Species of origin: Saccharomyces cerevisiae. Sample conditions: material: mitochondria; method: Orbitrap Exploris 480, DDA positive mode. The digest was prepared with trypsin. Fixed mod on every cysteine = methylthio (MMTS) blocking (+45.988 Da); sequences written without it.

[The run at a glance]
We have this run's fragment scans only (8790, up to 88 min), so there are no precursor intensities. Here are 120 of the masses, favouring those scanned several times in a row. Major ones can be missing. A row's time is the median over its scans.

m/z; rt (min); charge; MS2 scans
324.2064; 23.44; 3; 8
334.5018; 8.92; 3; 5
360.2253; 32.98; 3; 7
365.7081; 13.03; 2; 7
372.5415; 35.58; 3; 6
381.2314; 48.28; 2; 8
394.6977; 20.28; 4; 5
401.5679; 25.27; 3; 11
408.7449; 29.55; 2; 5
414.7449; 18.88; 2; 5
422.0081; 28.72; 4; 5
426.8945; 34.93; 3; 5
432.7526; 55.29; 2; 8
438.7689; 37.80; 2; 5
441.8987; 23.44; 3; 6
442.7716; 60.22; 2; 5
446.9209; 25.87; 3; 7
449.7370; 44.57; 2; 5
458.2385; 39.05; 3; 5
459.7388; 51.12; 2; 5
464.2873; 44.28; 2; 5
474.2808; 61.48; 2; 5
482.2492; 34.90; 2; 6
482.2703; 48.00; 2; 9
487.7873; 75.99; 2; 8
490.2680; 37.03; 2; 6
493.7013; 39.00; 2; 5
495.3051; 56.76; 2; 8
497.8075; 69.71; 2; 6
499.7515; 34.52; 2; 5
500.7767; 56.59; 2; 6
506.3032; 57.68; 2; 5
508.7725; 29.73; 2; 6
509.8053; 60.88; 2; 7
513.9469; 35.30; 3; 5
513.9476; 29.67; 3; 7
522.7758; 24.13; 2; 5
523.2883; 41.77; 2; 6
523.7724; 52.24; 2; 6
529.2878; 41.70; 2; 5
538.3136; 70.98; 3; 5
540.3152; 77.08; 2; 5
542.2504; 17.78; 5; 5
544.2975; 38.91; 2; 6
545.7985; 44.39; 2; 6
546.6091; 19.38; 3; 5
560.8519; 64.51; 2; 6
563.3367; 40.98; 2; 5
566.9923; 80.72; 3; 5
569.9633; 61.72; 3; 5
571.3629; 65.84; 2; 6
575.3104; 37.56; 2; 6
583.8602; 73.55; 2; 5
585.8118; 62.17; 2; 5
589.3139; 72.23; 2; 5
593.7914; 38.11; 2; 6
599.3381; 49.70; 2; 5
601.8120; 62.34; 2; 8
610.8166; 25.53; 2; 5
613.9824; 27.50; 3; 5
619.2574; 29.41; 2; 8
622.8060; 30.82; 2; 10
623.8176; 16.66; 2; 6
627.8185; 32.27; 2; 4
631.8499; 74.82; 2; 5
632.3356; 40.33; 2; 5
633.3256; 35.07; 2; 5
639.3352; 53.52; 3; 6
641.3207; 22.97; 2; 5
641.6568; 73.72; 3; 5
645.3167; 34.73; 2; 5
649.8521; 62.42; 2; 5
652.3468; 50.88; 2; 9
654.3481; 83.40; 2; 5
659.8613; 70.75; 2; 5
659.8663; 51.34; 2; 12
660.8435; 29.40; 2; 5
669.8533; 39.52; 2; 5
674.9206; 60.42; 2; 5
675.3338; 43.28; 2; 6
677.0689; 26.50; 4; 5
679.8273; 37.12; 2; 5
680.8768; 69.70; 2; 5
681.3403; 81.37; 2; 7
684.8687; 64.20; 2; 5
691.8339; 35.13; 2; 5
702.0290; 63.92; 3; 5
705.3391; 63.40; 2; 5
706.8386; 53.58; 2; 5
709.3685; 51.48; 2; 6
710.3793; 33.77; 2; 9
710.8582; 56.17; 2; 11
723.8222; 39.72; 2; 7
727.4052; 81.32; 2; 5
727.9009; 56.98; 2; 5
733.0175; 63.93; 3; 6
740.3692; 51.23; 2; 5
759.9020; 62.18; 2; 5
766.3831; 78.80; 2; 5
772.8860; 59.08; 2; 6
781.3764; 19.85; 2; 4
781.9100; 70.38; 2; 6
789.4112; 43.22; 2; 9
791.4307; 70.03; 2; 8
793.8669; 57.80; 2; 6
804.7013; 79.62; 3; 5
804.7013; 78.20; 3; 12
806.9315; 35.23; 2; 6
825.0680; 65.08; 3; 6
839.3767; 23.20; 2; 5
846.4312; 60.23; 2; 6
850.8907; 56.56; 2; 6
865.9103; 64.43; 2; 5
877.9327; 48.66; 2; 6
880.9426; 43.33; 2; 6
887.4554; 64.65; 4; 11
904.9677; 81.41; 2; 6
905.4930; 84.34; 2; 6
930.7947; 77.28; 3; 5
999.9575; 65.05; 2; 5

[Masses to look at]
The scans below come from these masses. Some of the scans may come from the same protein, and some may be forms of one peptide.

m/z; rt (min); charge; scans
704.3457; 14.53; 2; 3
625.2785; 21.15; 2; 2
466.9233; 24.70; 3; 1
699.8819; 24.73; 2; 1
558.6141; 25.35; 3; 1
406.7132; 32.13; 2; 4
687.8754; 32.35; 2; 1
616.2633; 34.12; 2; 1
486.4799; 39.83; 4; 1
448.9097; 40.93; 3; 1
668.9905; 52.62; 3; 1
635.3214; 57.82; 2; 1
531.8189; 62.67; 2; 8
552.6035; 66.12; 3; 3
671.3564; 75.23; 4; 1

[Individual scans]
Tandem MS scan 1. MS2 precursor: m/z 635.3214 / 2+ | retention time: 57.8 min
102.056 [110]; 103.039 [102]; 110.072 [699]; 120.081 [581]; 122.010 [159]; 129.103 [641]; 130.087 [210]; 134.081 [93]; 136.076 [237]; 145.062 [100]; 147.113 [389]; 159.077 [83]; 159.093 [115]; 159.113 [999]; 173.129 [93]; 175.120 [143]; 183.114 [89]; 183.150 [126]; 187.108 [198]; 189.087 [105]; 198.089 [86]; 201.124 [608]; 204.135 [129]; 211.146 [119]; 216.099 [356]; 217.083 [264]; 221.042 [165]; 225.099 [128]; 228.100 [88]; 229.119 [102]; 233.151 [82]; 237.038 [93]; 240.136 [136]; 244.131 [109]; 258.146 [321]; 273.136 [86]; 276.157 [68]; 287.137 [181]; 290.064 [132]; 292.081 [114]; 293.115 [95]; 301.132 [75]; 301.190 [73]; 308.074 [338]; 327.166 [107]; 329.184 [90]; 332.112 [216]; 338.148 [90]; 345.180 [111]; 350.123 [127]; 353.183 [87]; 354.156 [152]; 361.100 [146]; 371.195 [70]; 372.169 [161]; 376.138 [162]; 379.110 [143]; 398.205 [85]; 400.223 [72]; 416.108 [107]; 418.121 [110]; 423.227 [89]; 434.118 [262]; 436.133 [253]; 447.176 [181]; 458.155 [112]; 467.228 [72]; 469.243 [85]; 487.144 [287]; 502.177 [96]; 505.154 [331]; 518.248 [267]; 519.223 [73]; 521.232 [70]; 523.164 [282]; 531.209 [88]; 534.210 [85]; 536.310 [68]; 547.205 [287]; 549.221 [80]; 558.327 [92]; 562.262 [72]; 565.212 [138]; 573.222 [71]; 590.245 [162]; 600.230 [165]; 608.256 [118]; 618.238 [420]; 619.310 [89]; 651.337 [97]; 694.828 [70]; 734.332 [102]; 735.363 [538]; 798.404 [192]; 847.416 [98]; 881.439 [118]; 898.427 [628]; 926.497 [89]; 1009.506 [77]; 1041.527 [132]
Fragment assignments: 129.103 = y1-H2O, 201.124 = a2, 120.081 = Imm-F, 147.113 = y1, 258.146 = y2-H2O, 130.087 = y1-NH3, 798.404 = y6, 1041.527 = y8, 102.056 = Imm-E, 734.332 = b6, 229.119 = b2, 847.416 = b7, 651.337 = y5, 619.310 = b5, 926.497 = y7, 423.227 = y3, 276.157 = y2, 536.310 = y4
Putative IDs:
#1 DLDKFDIFEK (confidence 99%)

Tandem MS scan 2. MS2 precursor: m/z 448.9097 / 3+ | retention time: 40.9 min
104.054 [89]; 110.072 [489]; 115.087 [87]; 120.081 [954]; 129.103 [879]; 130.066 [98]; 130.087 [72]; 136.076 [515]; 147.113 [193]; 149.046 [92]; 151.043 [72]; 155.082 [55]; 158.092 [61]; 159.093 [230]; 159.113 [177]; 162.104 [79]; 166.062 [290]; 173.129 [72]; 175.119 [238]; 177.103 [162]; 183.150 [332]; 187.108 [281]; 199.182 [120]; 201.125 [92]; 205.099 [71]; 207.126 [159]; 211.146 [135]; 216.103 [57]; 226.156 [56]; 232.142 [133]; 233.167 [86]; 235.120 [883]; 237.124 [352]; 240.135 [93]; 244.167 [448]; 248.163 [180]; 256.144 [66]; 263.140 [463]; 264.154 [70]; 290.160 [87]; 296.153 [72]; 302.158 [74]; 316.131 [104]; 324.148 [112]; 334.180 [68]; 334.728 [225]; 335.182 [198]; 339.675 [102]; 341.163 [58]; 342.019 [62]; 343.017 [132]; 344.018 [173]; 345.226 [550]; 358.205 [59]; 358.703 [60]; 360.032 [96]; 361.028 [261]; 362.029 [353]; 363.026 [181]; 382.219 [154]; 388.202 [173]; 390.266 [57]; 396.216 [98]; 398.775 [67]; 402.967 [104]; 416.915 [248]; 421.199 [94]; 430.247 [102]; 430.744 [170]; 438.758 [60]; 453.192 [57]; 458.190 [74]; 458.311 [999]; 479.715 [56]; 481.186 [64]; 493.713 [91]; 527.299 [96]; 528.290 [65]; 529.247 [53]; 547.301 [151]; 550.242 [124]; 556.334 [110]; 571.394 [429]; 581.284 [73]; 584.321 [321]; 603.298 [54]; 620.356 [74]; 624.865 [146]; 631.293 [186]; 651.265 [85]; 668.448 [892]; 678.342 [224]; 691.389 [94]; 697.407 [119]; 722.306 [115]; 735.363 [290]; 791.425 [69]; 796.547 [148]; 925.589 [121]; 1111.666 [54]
Fragment assignments: 120.081 = Imm-F, 129.103 = y1-H2O, 244.167 = y2, 584.321 = y5, 159.093 = Imm-W, 147.113 = y1, 631.293 = b5-NH3, 697.407 = y6, 430.247 = y3, 527.299 = y4, 104.054 = Imm-M, 130.087 = y1-NH3, 264.154 = y4 2+, 226.156 = y2-H2O
Putative IDs:
#1 QM(ox)KPFLGPWPK (confidence 90%)
#2 QMKP(ox)FLGPWPK (confidence 5%)

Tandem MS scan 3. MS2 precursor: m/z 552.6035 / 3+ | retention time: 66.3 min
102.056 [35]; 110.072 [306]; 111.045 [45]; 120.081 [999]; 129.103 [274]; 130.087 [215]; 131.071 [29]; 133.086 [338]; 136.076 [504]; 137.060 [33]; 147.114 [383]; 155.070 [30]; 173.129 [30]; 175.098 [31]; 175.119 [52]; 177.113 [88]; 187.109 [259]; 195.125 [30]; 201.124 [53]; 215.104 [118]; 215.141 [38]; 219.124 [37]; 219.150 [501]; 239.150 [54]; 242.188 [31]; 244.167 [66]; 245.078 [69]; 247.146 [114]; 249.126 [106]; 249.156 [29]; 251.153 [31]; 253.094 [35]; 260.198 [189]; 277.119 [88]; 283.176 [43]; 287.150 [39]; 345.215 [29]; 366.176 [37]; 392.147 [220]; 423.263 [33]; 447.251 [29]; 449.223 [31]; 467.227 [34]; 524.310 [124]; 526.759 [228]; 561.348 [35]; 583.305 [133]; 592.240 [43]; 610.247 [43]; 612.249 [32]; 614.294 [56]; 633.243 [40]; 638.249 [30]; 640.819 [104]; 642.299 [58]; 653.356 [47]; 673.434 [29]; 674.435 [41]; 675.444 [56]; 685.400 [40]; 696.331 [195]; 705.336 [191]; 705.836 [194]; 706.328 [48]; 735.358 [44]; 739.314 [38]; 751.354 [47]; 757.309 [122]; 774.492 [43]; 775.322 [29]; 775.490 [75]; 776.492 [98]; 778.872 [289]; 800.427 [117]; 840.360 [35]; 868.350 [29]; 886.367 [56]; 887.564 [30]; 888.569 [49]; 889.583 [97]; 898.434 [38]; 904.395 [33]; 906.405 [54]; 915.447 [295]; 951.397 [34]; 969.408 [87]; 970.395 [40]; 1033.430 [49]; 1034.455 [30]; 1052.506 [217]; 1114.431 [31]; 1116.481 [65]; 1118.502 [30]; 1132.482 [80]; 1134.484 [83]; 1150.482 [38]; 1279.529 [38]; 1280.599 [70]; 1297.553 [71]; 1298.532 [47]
Fragment assignments: 120.081 = Imm-F, 136.076 = Imm-Y, 219.150 = a2, 147.114 = y1, 110.072 = Imm-H, 915.447 = y7, 778.872 = y12 2+, 129.103 = y1-H2O, 526.759 = y8 2+, 392.147 = internal-FED, 1052.506 = y8, 130.087 = y1-NH3, 696.331 = y11-H2O 2+, 705.836 = y11 2+ isotope, 705.336 = y11 2+, 260.198 = y2, 583.305 = y9 2+, 524.310 = y4, 800.427 = y6, 247.146 = b2, 249.126 = internal-FE-CO, 640.819 = y10 2+, 277.119 = internal-FE, 245.078 = internal-ED, 653.356 = y5, 898.434 = y7-NH3, 366.176 = internal-DLH, 253.094 = internal-HD, 102.056 = Imm-E, 423.263 = y3, 251.153 = internal-LH, 449.223 = y7-H2O 2+, 242.188 = y2-H2O
Putative IDs:
#1 VFEDLHDFETYLK (confidence 99%)

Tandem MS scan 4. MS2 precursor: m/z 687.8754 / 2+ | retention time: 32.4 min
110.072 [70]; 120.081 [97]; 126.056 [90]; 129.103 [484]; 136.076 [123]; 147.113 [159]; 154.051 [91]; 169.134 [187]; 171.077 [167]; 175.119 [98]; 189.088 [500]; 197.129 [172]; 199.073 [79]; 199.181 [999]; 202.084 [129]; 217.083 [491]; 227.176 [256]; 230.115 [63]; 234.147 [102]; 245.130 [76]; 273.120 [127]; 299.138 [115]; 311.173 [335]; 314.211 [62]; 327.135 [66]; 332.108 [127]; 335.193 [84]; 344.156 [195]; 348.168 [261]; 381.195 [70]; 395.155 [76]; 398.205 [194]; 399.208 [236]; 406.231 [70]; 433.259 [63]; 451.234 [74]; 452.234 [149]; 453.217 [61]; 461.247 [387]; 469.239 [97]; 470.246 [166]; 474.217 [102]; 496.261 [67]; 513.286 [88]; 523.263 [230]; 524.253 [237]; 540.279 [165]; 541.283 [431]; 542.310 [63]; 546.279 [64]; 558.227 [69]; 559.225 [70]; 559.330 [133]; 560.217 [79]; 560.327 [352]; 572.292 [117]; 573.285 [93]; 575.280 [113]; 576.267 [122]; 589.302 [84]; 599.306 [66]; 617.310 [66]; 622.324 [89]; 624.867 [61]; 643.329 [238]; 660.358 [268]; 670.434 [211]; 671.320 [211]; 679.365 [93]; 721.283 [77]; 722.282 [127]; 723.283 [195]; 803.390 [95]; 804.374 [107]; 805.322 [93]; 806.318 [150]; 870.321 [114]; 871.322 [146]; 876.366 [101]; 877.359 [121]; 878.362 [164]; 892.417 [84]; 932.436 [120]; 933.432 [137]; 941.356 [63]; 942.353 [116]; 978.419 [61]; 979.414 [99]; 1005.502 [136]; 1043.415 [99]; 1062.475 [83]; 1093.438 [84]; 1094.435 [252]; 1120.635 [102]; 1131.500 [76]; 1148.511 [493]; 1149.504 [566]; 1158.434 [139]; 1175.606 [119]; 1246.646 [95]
Fragment assignments: 129.103 = y1-H2O, 147.113 = y1, 1005.502 = y9, 1175.606 = y11, 575.280 = y5-NH3, 234.147 = y2, 1246.646 = y12, 679.365 = p-NH3 2+, 335.193 = y3, 892.417 = y8, 406.231 = y4
Putative IDs:
#1 KAGILNDAWATSK (confidence 90%)

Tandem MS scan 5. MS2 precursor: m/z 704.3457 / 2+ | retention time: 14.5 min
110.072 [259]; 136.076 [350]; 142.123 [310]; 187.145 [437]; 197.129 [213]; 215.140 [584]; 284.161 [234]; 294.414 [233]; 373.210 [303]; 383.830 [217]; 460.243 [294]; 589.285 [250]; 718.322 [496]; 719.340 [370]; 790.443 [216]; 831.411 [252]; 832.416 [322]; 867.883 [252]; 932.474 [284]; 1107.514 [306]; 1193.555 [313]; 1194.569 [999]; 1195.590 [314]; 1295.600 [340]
Fragment assignments: 215.140 = b2, 718.322 = y6, 187.145 = a2, 1193.555 = y11, 373.210 = y3, 460.243 = y4, 932.474 = y8, 831.411 = y7, 589.285 = y5, 284.161 = b3-H2O, 197.129 = b2-H2O
Putative IDs:
#1 LTSSSTIEESPEK (confidence 99%)

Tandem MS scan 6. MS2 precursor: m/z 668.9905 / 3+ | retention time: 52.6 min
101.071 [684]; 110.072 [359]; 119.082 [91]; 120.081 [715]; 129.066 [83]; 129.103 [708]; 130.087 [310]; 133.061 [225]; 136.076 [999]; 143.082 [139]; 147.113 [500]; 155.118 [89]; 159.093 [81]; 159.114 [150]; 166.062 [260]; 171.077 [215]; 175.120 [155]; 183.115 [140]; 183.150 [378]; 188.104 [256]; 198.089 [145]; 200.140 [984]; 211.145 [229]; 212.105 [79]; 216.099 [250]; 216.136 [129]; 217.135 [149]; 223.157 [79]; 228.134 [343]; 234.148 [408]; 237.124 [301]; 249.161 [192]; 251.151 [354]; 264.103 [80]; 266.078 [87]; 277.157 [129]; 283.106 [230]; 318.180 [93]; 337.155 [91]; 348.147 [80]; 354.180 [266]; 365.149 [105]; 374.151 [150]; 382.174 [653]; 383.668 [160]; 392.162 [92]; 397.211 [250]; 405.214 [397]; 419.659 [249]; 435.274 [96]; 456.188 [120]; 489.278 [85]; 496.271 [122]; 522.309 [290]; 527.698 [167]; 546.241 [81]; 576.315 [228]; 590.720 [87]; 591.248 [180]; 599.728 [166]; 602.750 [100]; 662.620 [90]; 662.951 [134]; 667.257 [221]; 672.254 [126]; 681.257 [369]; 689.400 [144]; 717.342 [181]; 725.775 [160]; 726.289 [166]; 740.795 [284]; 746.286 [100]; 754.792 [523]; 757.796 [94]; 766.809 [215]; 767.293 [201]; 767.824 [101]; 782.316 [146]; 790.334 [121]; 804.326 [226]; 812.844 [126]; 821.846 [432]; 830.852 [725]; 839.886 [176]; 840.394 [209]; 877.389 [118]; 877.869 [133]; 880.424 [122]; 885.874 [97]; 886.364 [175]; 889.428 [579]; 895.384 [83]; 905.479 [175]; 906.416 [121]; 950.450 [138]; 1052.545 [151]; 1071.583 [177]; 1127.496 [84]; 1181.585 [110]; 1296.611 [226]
Fragment assignments: 200.140 = a2, 120.081 = Imm-F, 889.428 = y16 2+, 110.072 = Imm-H, 228.134 = b2, 576.315 = y5, 1296.611 = y11, 840.394 = y15 2+ isotope, 717.342 = y12 2+, 839.886 = y15 2+, 905.479 = y8, 175.120 = y1, 1052.545 = y9, 689.400 = y6, 880.424 = y16-H2O 2+, 1181.585 = y10, 489.278 = y4
Putative IDs:
#1 NIVGSTHDEFSELSNSIR (confidence 99%)

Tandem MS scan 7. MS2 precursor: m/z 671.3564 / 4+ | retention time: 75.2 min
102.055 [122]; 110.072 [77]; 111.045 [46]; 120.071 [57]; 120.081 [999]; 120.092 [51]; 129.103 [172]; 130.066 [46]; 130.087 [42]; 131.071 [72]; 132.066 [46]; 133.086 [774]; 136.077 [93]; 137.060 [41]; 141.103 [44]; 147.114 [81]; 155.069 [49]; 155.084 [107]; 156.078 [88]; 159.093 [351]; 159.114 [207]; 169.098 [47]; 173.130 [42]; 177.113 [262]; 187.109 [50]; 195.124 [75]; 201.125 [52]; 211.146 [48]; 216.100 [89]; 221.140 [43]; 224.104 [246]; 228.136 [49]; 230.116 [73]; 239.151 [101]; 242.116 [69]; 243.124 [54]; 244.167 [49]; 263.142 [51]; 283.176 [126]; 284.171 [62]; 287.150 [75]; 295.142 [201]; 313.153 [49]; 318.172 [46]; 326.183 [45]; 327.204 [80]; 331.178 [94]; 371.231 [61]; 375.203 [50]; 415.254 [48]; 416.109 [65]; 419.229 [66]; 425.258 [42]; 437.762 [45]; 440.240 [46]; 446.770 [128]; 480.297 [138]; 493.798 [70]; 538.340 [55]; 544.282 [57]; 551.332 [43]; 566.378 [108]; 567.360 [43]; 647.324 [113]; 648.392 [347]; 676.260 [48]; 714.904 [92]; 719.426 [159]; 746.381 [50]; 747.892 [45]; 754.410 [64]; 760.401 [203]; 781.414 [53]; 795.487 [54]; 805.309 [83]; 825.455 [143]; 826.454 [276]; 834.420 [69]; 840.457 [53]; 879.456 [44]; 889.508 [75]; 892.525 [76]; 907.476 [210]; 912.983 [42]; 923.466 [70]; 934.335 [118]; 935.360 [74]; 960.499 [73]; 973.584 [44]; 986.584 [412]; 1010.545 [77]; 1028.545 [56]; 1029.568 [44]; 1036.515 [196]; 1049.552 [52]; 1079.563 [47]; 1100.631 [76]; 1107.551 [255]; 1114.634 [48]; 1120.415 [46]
Fragment assignments: 120.081 = Imm-F, 986.584 = y10, 648.392 = y6, 1107.551 = b9, 907.476 = b7, 760.401 = b6, 1036.515 = b8, 129.103 = y1-H2O, 719.426 = y7, 480.297 = y4, 102.055 = Imm-E, 647.324 = b5, 714.904 = y15 2+, 216.100 = internal-GGT, 147.114 = y1, 110.072 = Imm-H, 1100.631 = y11, 493.798 = y10 2+, 284.171 = y2, 1079.563 = a9, 551.332 = y5, 130.087 = y1-NH3
Putative IDs:
#1 FLRDDLFEAFGGTLNPGLAPAPVHK (confidence 99%)

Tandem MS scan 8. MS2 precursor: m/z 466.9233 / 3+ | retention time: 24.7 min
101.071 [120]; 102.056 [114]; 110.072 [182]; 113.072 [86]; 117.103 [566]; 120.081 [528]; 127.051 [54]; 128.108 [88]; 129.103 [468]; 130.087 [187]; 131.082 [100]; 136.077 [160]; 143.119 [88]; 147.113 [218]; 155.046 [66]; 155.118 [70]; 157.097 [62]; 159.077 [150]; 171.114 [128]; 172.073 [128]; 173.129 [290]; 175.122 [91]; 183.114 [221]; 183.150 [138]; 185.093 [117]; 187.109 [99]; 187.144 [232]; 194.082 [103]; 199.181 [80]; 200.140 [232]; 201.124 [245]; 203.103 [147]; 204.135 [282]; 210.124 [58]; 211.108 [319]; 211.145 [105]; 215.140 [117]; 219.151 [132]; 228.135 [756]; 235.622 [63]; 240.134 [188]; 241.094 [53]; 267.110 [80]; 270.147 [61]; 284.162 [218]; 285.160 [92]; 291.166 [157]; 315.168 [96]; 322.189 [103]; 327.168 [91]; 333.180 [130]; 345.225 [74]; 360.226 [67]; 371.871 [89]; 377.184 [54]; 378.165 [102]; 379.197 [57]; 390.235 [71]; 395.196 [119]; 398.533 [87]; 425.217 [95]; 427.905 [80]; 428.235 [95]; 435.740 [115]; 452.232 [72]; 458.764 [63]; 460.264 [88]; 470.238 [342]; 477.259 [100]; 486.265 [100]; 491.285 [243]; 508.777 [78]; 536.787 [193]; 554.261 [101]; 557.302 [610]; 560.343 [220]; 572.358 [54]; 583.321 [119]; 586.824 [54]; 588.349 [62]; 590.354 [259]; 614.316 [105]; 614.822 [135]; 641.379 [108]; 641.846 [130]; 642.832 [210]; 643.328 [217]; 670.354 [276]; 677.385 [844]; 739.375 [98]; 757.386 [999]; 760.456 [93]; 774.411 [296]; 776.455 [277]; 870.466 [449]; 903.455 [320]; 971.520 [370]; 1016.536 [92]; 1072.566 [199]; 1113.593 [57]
Fragment assignments: 757.386 = y7, 228.135 = b2, 129.103 = y1-H2O, 870.466 = y8, 971.520 = y9, 470.238 = y4, 211.108 = b2-NH3, 204.135 = y2, 670.354 = y6, 200.140 = a2, 147.113 = y1, 1072.566 = y10, 536.787 = y10 2+, 130.087 = y1-NH3, 110.072 = Imm-H, 333.180 = y3, 101.071 = Imm-Q, 583.321 = y5, 435.740 = y8 2+, 102.056 = Imm-E, 477.259 = y9-H2O 2+, 486.265 = y9 2+, 187.109 = y2-NH3, 739.375 = y7-H2O, 315.168 = y3-H2O, 425.217 = internal-SSIH, 327.168 = y6-NH3 2+, 452.232 = y4-H2O, 235.622 = y4 2+, 210.124 = b2-H2O, 379.197 = y7 2+
Putative IDs:
#1 VQVTTLSSIHEGK (confidence 99%)

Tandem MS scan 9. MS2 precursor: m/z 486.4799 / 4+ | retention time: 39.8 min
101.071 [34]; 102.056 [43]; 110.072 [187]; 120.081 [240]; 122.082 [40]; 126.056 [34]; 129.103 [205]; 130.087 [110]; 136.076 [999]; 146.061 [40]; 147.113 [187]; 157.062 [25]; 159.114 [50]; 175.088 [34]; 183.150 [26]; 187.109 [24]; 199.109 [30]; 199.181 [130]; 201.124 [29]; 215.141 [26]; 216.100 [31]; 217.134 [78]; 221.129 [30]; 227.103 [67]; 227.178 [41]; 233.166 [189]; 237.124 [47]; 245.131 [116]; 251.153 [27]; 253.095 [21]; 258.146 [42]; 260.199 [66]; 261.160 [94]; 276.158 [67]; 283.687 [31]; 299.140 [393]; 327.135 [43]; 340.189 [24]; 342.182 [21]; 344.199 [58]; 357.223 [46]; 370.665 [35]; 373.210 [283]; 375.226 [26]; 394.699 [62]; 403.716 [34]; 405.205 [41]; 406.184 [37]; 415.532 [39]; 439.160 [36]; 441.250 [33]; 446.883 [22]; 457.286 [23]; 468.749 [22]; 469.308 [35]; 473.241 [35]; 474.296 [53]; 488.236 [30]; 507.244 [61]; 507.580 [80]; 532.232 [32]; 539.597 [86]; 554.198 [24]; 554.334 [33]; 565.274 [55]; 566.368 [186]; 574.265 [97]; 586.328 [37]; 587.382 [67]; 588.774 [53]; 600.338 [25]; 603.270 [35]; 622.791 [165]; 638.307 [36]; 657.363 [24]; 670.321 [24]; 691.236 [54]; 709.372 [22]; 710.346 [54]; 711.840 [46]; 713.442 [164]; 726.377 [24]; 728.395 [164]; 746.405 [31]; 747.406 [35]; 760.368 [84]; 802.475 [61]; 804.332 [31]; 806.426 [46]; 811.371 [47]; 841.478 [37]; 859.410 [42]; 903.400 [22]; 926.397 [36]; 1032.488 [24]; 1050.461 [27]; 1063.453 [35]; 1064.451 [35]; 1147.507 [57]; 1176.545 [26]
Fragment assignments: 136.076 = Imm-Y, 299.140 = a2, 373.210 = y3, 120.081 = Imm-F, 129.103 = y1-H2O, 110.072 = Imm-H, 147.113 = y1, 245.131 = internal-PF, 130.087 = y1-NH3, 539.597 = y14 3+, 760.368 = y13 2+, 507.580 = y13 3+ isotope, 217.134 = internal-PF-CO, 276.158 = y2, 227.103 = internal-PE, 507.244 = y13 3+, 344.199 = internal-PFV, 588.774 = y10 2+, 811.371 = y7, 711.840 = y12 2+, 327.135 = b2, 102.056 = Imm-E, 258.146 = y2-H2O, 406.184 = y7 2+, 926.397 = y8, 638.307 = y11 2+, 439.160 = internal-DAHD, 603.270 = y5, 370.665 = y6 2+, 1063.453 = y9, 1064.451 = y9 isotope, 554.334 = internal-PPFVL, 441.250 = internal-PPFV, 532.232 = y9 2+, 199.109 = internal-PE-CO, 488.236 = y4, 251.153 = internal-LH, 1176.545 = y10, 187.109 = y3 2+, 457.286 = internal-PFVL, 709.372 = internal-PFVLHD, 253.095 = internal-HD, 342.182 = internal-PPF
Putative IDs:
#1 YYPPFVLHDAHDDPEK (confidence 99%)

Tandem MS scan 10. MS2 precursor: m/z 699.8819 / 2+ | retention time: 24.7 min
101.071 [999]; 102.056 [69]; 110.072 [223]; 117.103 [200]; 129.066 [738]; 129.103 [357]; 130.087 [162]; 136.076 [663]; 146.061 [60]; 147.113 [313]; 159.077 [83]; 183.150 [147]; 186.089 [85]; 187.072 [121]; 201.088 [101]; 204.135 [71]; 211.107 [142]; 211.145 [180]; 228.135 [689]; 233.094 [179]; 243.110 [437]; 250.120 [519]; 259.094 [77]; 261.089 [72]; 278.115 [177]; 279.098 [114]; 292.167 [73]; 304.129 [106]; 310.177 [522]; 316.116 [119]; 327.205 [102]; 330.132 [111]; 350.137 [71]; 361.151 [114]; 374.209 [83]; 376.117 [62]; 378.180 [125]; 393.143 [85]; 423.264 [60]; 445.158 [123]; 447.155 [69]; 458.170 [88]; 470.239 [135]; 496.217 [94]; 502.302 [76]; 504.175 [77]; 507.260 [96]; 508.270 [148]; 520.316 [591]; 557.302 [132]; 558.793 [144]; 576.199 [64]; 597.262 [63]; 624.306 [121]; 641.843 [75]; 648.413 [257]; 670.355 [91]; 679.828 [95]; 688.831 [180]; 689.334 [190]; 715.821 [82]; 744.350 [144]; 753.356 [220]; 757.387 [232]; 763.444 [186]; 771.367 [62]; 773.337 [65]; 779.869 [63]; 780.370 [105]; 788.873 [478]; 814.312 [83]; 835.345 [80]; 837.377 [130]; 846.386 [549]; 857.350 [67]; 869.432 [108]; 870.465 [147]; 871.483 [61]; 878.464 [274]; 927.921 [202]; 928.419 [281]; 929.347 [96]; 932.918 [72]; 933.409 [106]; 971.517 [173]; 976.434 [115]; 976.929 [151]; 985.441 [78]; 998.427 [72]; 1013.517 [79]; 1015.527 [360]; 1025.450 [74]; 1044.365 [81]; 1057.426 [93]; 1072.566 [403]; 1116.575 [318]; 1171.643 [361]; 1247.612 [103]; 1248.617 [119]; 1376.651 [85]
Same neutral mass as scan 8, at another charge and at about the same time. The peaks in common include that scan's y1, y2, y4, y6, y7, y8, y9 and y10.
Fragment assignments: 101.071 = Imm-Q, 228.135 = b2, 310.177 = b3-NH3, 1072.566 = y10, 1171.643 = y11, 129.103 = y1-H2O, 147.113 = y1, 757.387 = y7, 110.072 = Imm-H, 971.517 = y9, 130.087 = y1-NH3, 870.465 = y8, 211.107 = b2-NH3, 470.239 = y4, 327.205 = b3, 670.355 = y6, 641.843 = y12-NH3 2+, 204.135 = y2, 102.056 = Imm-E
Putative IDs:
#1 VQVTTLSSIHEGK (confidence 99%)

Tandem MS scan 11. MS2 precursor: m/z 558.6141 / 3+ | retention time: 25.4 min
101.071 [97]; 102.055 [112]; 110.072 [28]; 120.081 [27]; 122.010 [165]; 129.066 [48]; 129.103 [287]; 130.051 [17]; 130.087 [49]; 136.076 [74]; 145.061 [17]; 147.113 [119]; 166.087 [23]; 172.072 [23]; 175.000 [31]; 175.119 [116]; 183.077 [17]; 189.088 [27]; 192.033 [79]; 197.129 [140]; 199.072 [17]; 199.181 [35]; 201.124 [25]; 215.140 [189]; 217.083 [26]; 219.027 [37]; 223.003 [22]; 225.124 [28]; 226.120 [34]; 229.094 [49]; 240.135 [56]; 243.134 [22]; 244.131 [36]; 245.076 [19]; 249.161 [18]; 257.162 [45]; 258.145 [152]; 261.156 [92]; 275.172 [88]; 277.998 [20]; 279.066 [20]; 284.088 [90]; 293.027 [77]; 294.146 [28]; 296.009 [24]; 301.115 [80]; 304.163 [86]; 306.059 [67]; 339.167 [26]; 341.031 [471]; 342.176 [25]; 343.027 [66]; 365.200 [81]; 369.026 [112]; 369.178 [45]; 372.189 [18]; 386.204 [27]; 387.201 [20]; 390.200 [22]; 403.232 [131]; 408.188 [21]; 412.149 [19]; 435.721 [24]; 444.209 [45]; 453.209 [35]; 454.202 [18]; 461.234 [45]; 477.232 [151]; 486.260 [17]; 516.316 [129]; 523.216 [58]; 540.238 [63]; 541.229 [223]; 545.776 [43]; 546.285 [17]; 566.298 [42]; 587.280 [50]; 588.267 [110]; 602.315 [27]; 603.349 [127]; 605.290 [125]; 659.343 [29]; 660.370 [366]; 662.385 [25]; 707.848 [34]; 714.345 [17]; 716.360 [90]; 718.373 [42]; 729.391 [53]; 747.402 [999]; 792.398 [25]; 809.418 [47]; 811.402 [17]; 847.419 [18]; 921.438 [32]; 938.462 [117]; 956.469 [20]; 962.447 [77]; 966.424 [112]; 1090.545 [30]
Fragment assignments: 129.103 = y1-H2O, 215.140 = a2, 477.232 = y4, 605.290 = y5, 147.113 = y1, 938.462 = b8-H2O, 102.055 = a1, 588.267 = y5-NH3, 101.071 = Imm-Q, 261.156 = y2, 716.360 = y12 2+, 962.447 = y8, 587.280 = y5-H2O, 130.087 = y1-NH3, 809.418 = b7-H2O, 545.776 = y9 2+, 718.373 = y6, 566.298 = b5-H2O, 244.131 = y2-NH3, 453.209 = b4-H2O, 707.848 = y12-NH3 2+, 1090.545 = y9, 659.343 = y11 2+, 294.146 = y5-H2O 2+, 225.124 = b2-H2O, 602.315 = y10 2+, 339.167 = b3-H2O, 342.176 = internal-INN, 243.134 = b2, 390.200 = y3, 956.469 = b8, 847.419 = y7, 372.189 = y3-H2O, 486.260 = internal-LKDE
Putative IDs:
#1 EINNLKDEIQSENK (confidence 99%)

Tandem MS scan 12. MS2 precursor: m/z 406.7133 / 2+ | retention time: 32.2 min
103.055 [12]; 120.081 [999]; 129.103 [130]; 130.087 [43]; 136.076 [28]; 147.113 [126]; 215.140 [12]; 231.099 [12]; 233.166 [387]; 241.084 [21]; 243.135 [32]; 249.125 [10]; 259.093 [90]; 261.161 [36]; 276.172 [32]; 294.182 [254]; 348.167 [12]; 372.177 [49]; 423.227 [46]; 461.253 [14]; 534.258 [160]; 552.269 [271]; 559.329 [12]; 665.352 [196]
Fragment assignments: no assignments
Putative IDs: no confident match

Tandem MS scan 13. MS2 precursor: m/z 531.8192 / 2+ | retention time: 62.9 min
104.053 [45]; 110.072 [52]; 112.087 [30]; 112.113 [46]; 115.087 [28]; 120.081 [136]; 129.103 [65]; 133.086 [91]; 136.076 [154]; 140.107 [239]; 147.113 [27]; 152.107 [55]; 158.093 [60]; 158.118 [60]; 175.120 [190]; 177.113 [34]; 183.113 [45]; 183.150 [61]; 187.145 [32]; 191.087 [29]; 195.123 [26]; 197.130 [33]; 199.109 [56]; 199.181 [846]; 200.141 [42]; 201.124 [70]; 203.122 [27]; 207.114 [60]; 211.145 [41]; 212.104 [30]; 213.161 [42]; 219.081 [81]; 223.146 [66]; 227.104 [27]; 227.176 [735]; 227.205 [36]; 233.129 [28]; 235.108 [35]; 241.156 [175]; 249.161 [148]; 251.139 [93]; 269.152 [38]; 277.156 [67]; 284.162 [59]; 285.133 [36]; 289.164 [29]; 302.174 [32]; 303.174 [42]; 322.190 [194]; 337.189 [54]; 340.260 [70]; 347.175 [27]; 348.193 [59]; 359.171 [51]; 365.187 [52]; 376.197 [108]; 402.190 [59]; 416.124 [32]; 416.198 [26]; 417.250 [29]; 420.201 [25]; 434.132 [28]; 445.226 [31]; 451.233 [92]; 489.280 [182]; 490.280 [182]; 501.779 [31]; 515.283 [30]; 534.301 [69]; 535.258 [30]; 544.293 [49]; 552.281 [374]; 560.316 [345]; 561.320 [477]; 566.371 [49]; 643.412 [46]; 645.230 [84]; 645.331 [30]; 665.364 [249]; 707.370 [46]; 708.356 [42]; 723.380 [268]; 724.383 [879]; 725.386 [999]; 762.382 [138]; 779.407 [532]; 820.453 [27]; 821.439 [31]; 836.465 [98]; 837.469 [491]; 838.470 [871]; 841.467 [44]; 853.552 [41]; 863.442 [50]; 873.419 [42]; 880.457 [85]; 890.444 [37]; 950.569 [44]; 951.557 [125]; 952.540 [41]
Fragment assignments: no assignments
Putative IDs: no reliable match

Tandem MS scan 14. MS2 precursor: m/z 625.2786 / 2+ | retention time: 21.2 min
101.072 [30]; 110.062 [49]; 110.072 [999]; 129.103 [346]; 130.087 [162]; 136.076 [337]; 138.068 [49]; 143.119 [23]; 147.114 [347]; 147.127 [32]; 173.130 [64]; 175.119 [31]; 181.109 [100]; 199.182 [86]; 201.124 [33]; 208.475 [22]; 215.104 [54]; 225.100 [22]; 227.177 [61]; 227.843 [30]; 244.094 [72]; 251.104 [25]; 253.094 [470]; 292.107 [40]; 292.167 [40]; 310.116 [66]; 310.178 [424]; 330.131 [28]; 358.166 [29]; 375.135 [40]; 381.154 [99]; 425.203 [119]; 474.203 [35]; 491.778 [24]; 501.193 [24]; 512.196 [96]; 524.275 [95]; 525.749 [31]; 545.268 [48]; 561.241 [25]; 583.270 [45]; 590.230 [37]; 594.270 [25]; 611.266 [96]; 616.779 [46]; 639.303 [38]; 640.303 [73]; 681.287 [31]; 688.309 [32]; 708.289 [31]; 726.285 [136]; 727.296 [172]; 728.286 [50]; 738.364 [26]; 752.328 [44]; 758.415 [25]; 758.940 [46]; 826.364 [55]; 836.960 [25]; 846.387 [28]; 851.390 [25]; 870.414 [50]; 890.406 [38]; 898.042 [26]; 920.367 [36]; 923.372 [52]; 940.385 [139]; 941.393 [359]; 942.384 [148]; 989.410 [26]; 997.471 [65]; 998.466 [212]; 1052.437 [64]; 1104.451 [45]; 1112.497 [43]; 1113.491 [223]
Fragment assignments: 110.072 = Imm-H, 253.094 = b2, 310.178 = y2, 147.114 = y1, 129.103 = y1-H2O, 136.076 = Imm-Y, 130.087 = y1-NH3, 940.385 = b9, 726.285 = b7, 425.203 = y3, 381.154 = b4, 611.266 = b6, 512.196 = b5, 524.275 = y4, 244.094 = internal-DGA, 310.116 = b3, 997.471 = y9, 215.104 = internal-VD, 583.270 = a6, 1112.497 = y10, 375.135 = internal-DGAM, 292.167 = y2-H2O, 292.107 = b3-H2O, 639.303 = y5, 330.131 = internal-DVD, 738.364 = y6, 225.100 = a2
Putative IDs:
#1 HDGAMVDVDYK (confidence 99%)

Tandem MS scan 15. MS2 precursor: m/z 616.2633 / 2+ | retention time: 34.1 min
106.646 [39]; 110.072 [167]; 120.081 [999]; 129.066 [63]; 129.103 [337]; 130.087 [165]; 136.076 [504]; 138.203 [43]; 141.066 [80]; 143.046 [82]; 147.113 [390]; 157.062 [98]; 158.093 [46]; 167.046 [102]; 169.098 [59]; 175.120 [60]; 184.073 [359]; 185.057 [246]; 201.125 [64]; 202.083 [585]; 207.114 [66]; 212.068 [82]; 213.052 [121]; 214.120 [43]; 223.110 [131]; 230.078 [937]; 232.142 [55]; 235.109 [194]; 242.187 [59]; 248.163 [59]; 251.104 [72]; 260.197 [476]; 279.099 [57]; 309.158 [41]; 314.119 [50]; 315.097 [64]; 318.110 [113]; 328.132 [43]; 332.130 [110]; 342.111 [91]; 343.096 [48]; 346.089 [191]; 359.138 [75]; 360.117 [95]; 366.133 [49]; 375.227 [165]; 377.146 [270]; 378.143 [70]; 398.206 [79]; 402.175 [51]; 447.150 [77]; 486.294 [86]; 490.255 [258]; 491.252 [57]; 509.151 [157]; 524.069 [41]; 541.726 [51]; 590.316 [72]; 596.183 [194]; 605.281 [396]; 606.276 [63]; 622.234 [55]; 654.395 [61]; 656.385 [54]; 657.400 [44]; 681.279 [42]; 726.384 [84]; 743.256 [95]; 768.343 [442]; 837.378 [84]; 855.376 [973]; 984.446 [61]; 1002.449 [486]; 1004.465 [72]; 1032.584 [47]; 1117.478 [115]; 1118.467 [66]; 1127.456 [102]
Fragment assignments: 120.081 = Imm-F, 855.376 = y7, 230.078 = b2, 202.083 = a2, 136.076 = Imm-Y, 1002.449 = y8, 260.197 = y2, 768.343 = y6, 605.281 = y5, 147.113 = y1, 129.103 = y1-H2O, 377.146 = b3, 490.255 = y4, 235.109 = internal-FS, 346.089 = internal-DDD, 375.227 = y3, 130.087 = y1-NH3, 509.151 = internal-YDDD, 223.110 = internal-SY-CO, 213.052 = b2-NH3, 1117.478 = y9, 360.117 = b3-NH3, 837.378 = y7-H2O, 212.068 = b2-H2O, 447.150 = b4-NH3, 359.138 = b3-H2O, 251.104 = internal-SY, 207.114 = internal-FS-CO, 984.446 = y8-H2O, 242.187 = y2-H2O, 279.099 = internal-YD, 366.133 = internal-SYD
Putative IDs:
#1 NDFSYDDDLK (confidence 90%)

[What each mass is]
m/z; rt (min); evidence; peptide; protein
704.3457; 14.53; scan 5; LTSSSTIEESPEK; ANR2
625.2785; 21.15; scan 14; HDGAMVDVDYK; RGI2
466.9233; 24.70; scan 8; VQVTTLSSIHEGK; AIM9
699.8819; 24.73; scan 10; VQVTTLSSIHEGK; AIM9
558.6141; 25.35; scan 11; EINNLKDEIQSENK; GET1
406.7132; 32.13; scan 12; unassigned; -
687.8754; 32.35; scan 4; KAGILNDAWATSK; MRPS16
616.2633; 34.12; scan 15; NDFSYDDDLK; RSM23
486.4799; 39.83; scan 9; YYPPFVLHDAHDDPEK; RGI2
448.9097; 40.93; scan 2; QM(ox)KPFLGPWPK (site uncertain); AIM9
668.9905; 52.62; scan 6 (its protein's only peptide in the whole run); NIVGSTHDEFSELSNSIR; MRPL4 (rests on one peptide)
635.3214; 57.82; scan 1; DLDKFDIFEK; ANR2
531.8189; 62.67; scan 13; unassigned; -
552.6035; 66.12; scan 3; VFEDLHDFETYLK; RGI2
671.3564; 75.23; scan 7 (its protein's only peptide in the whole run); FLRDDLFEAFGGTLNPGLAPAPVHK; ATO2 (rests on one peptide)

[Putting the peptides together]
- Scans 1 and 5: 2 peptides of Uncharacterized protein ANR2 (ANR2, P36090). These scans cover residues 175-184 and 325-337 of its 516 residues.
- Scans 2, 8 and 10: 2 peptides of Altered inheritance of mitochondria protein 9, mitochondrial (AIM9, P40053). These scans cover residues 139-151 and 328-338 of its 627 residues.
- Scans 3, 9 and 14: 3 peptides of Respiratory growth induced protein 2 (RGI2, P40188). These scans cover residues 26-38, 55-70 and 146-156 of its 164 residues.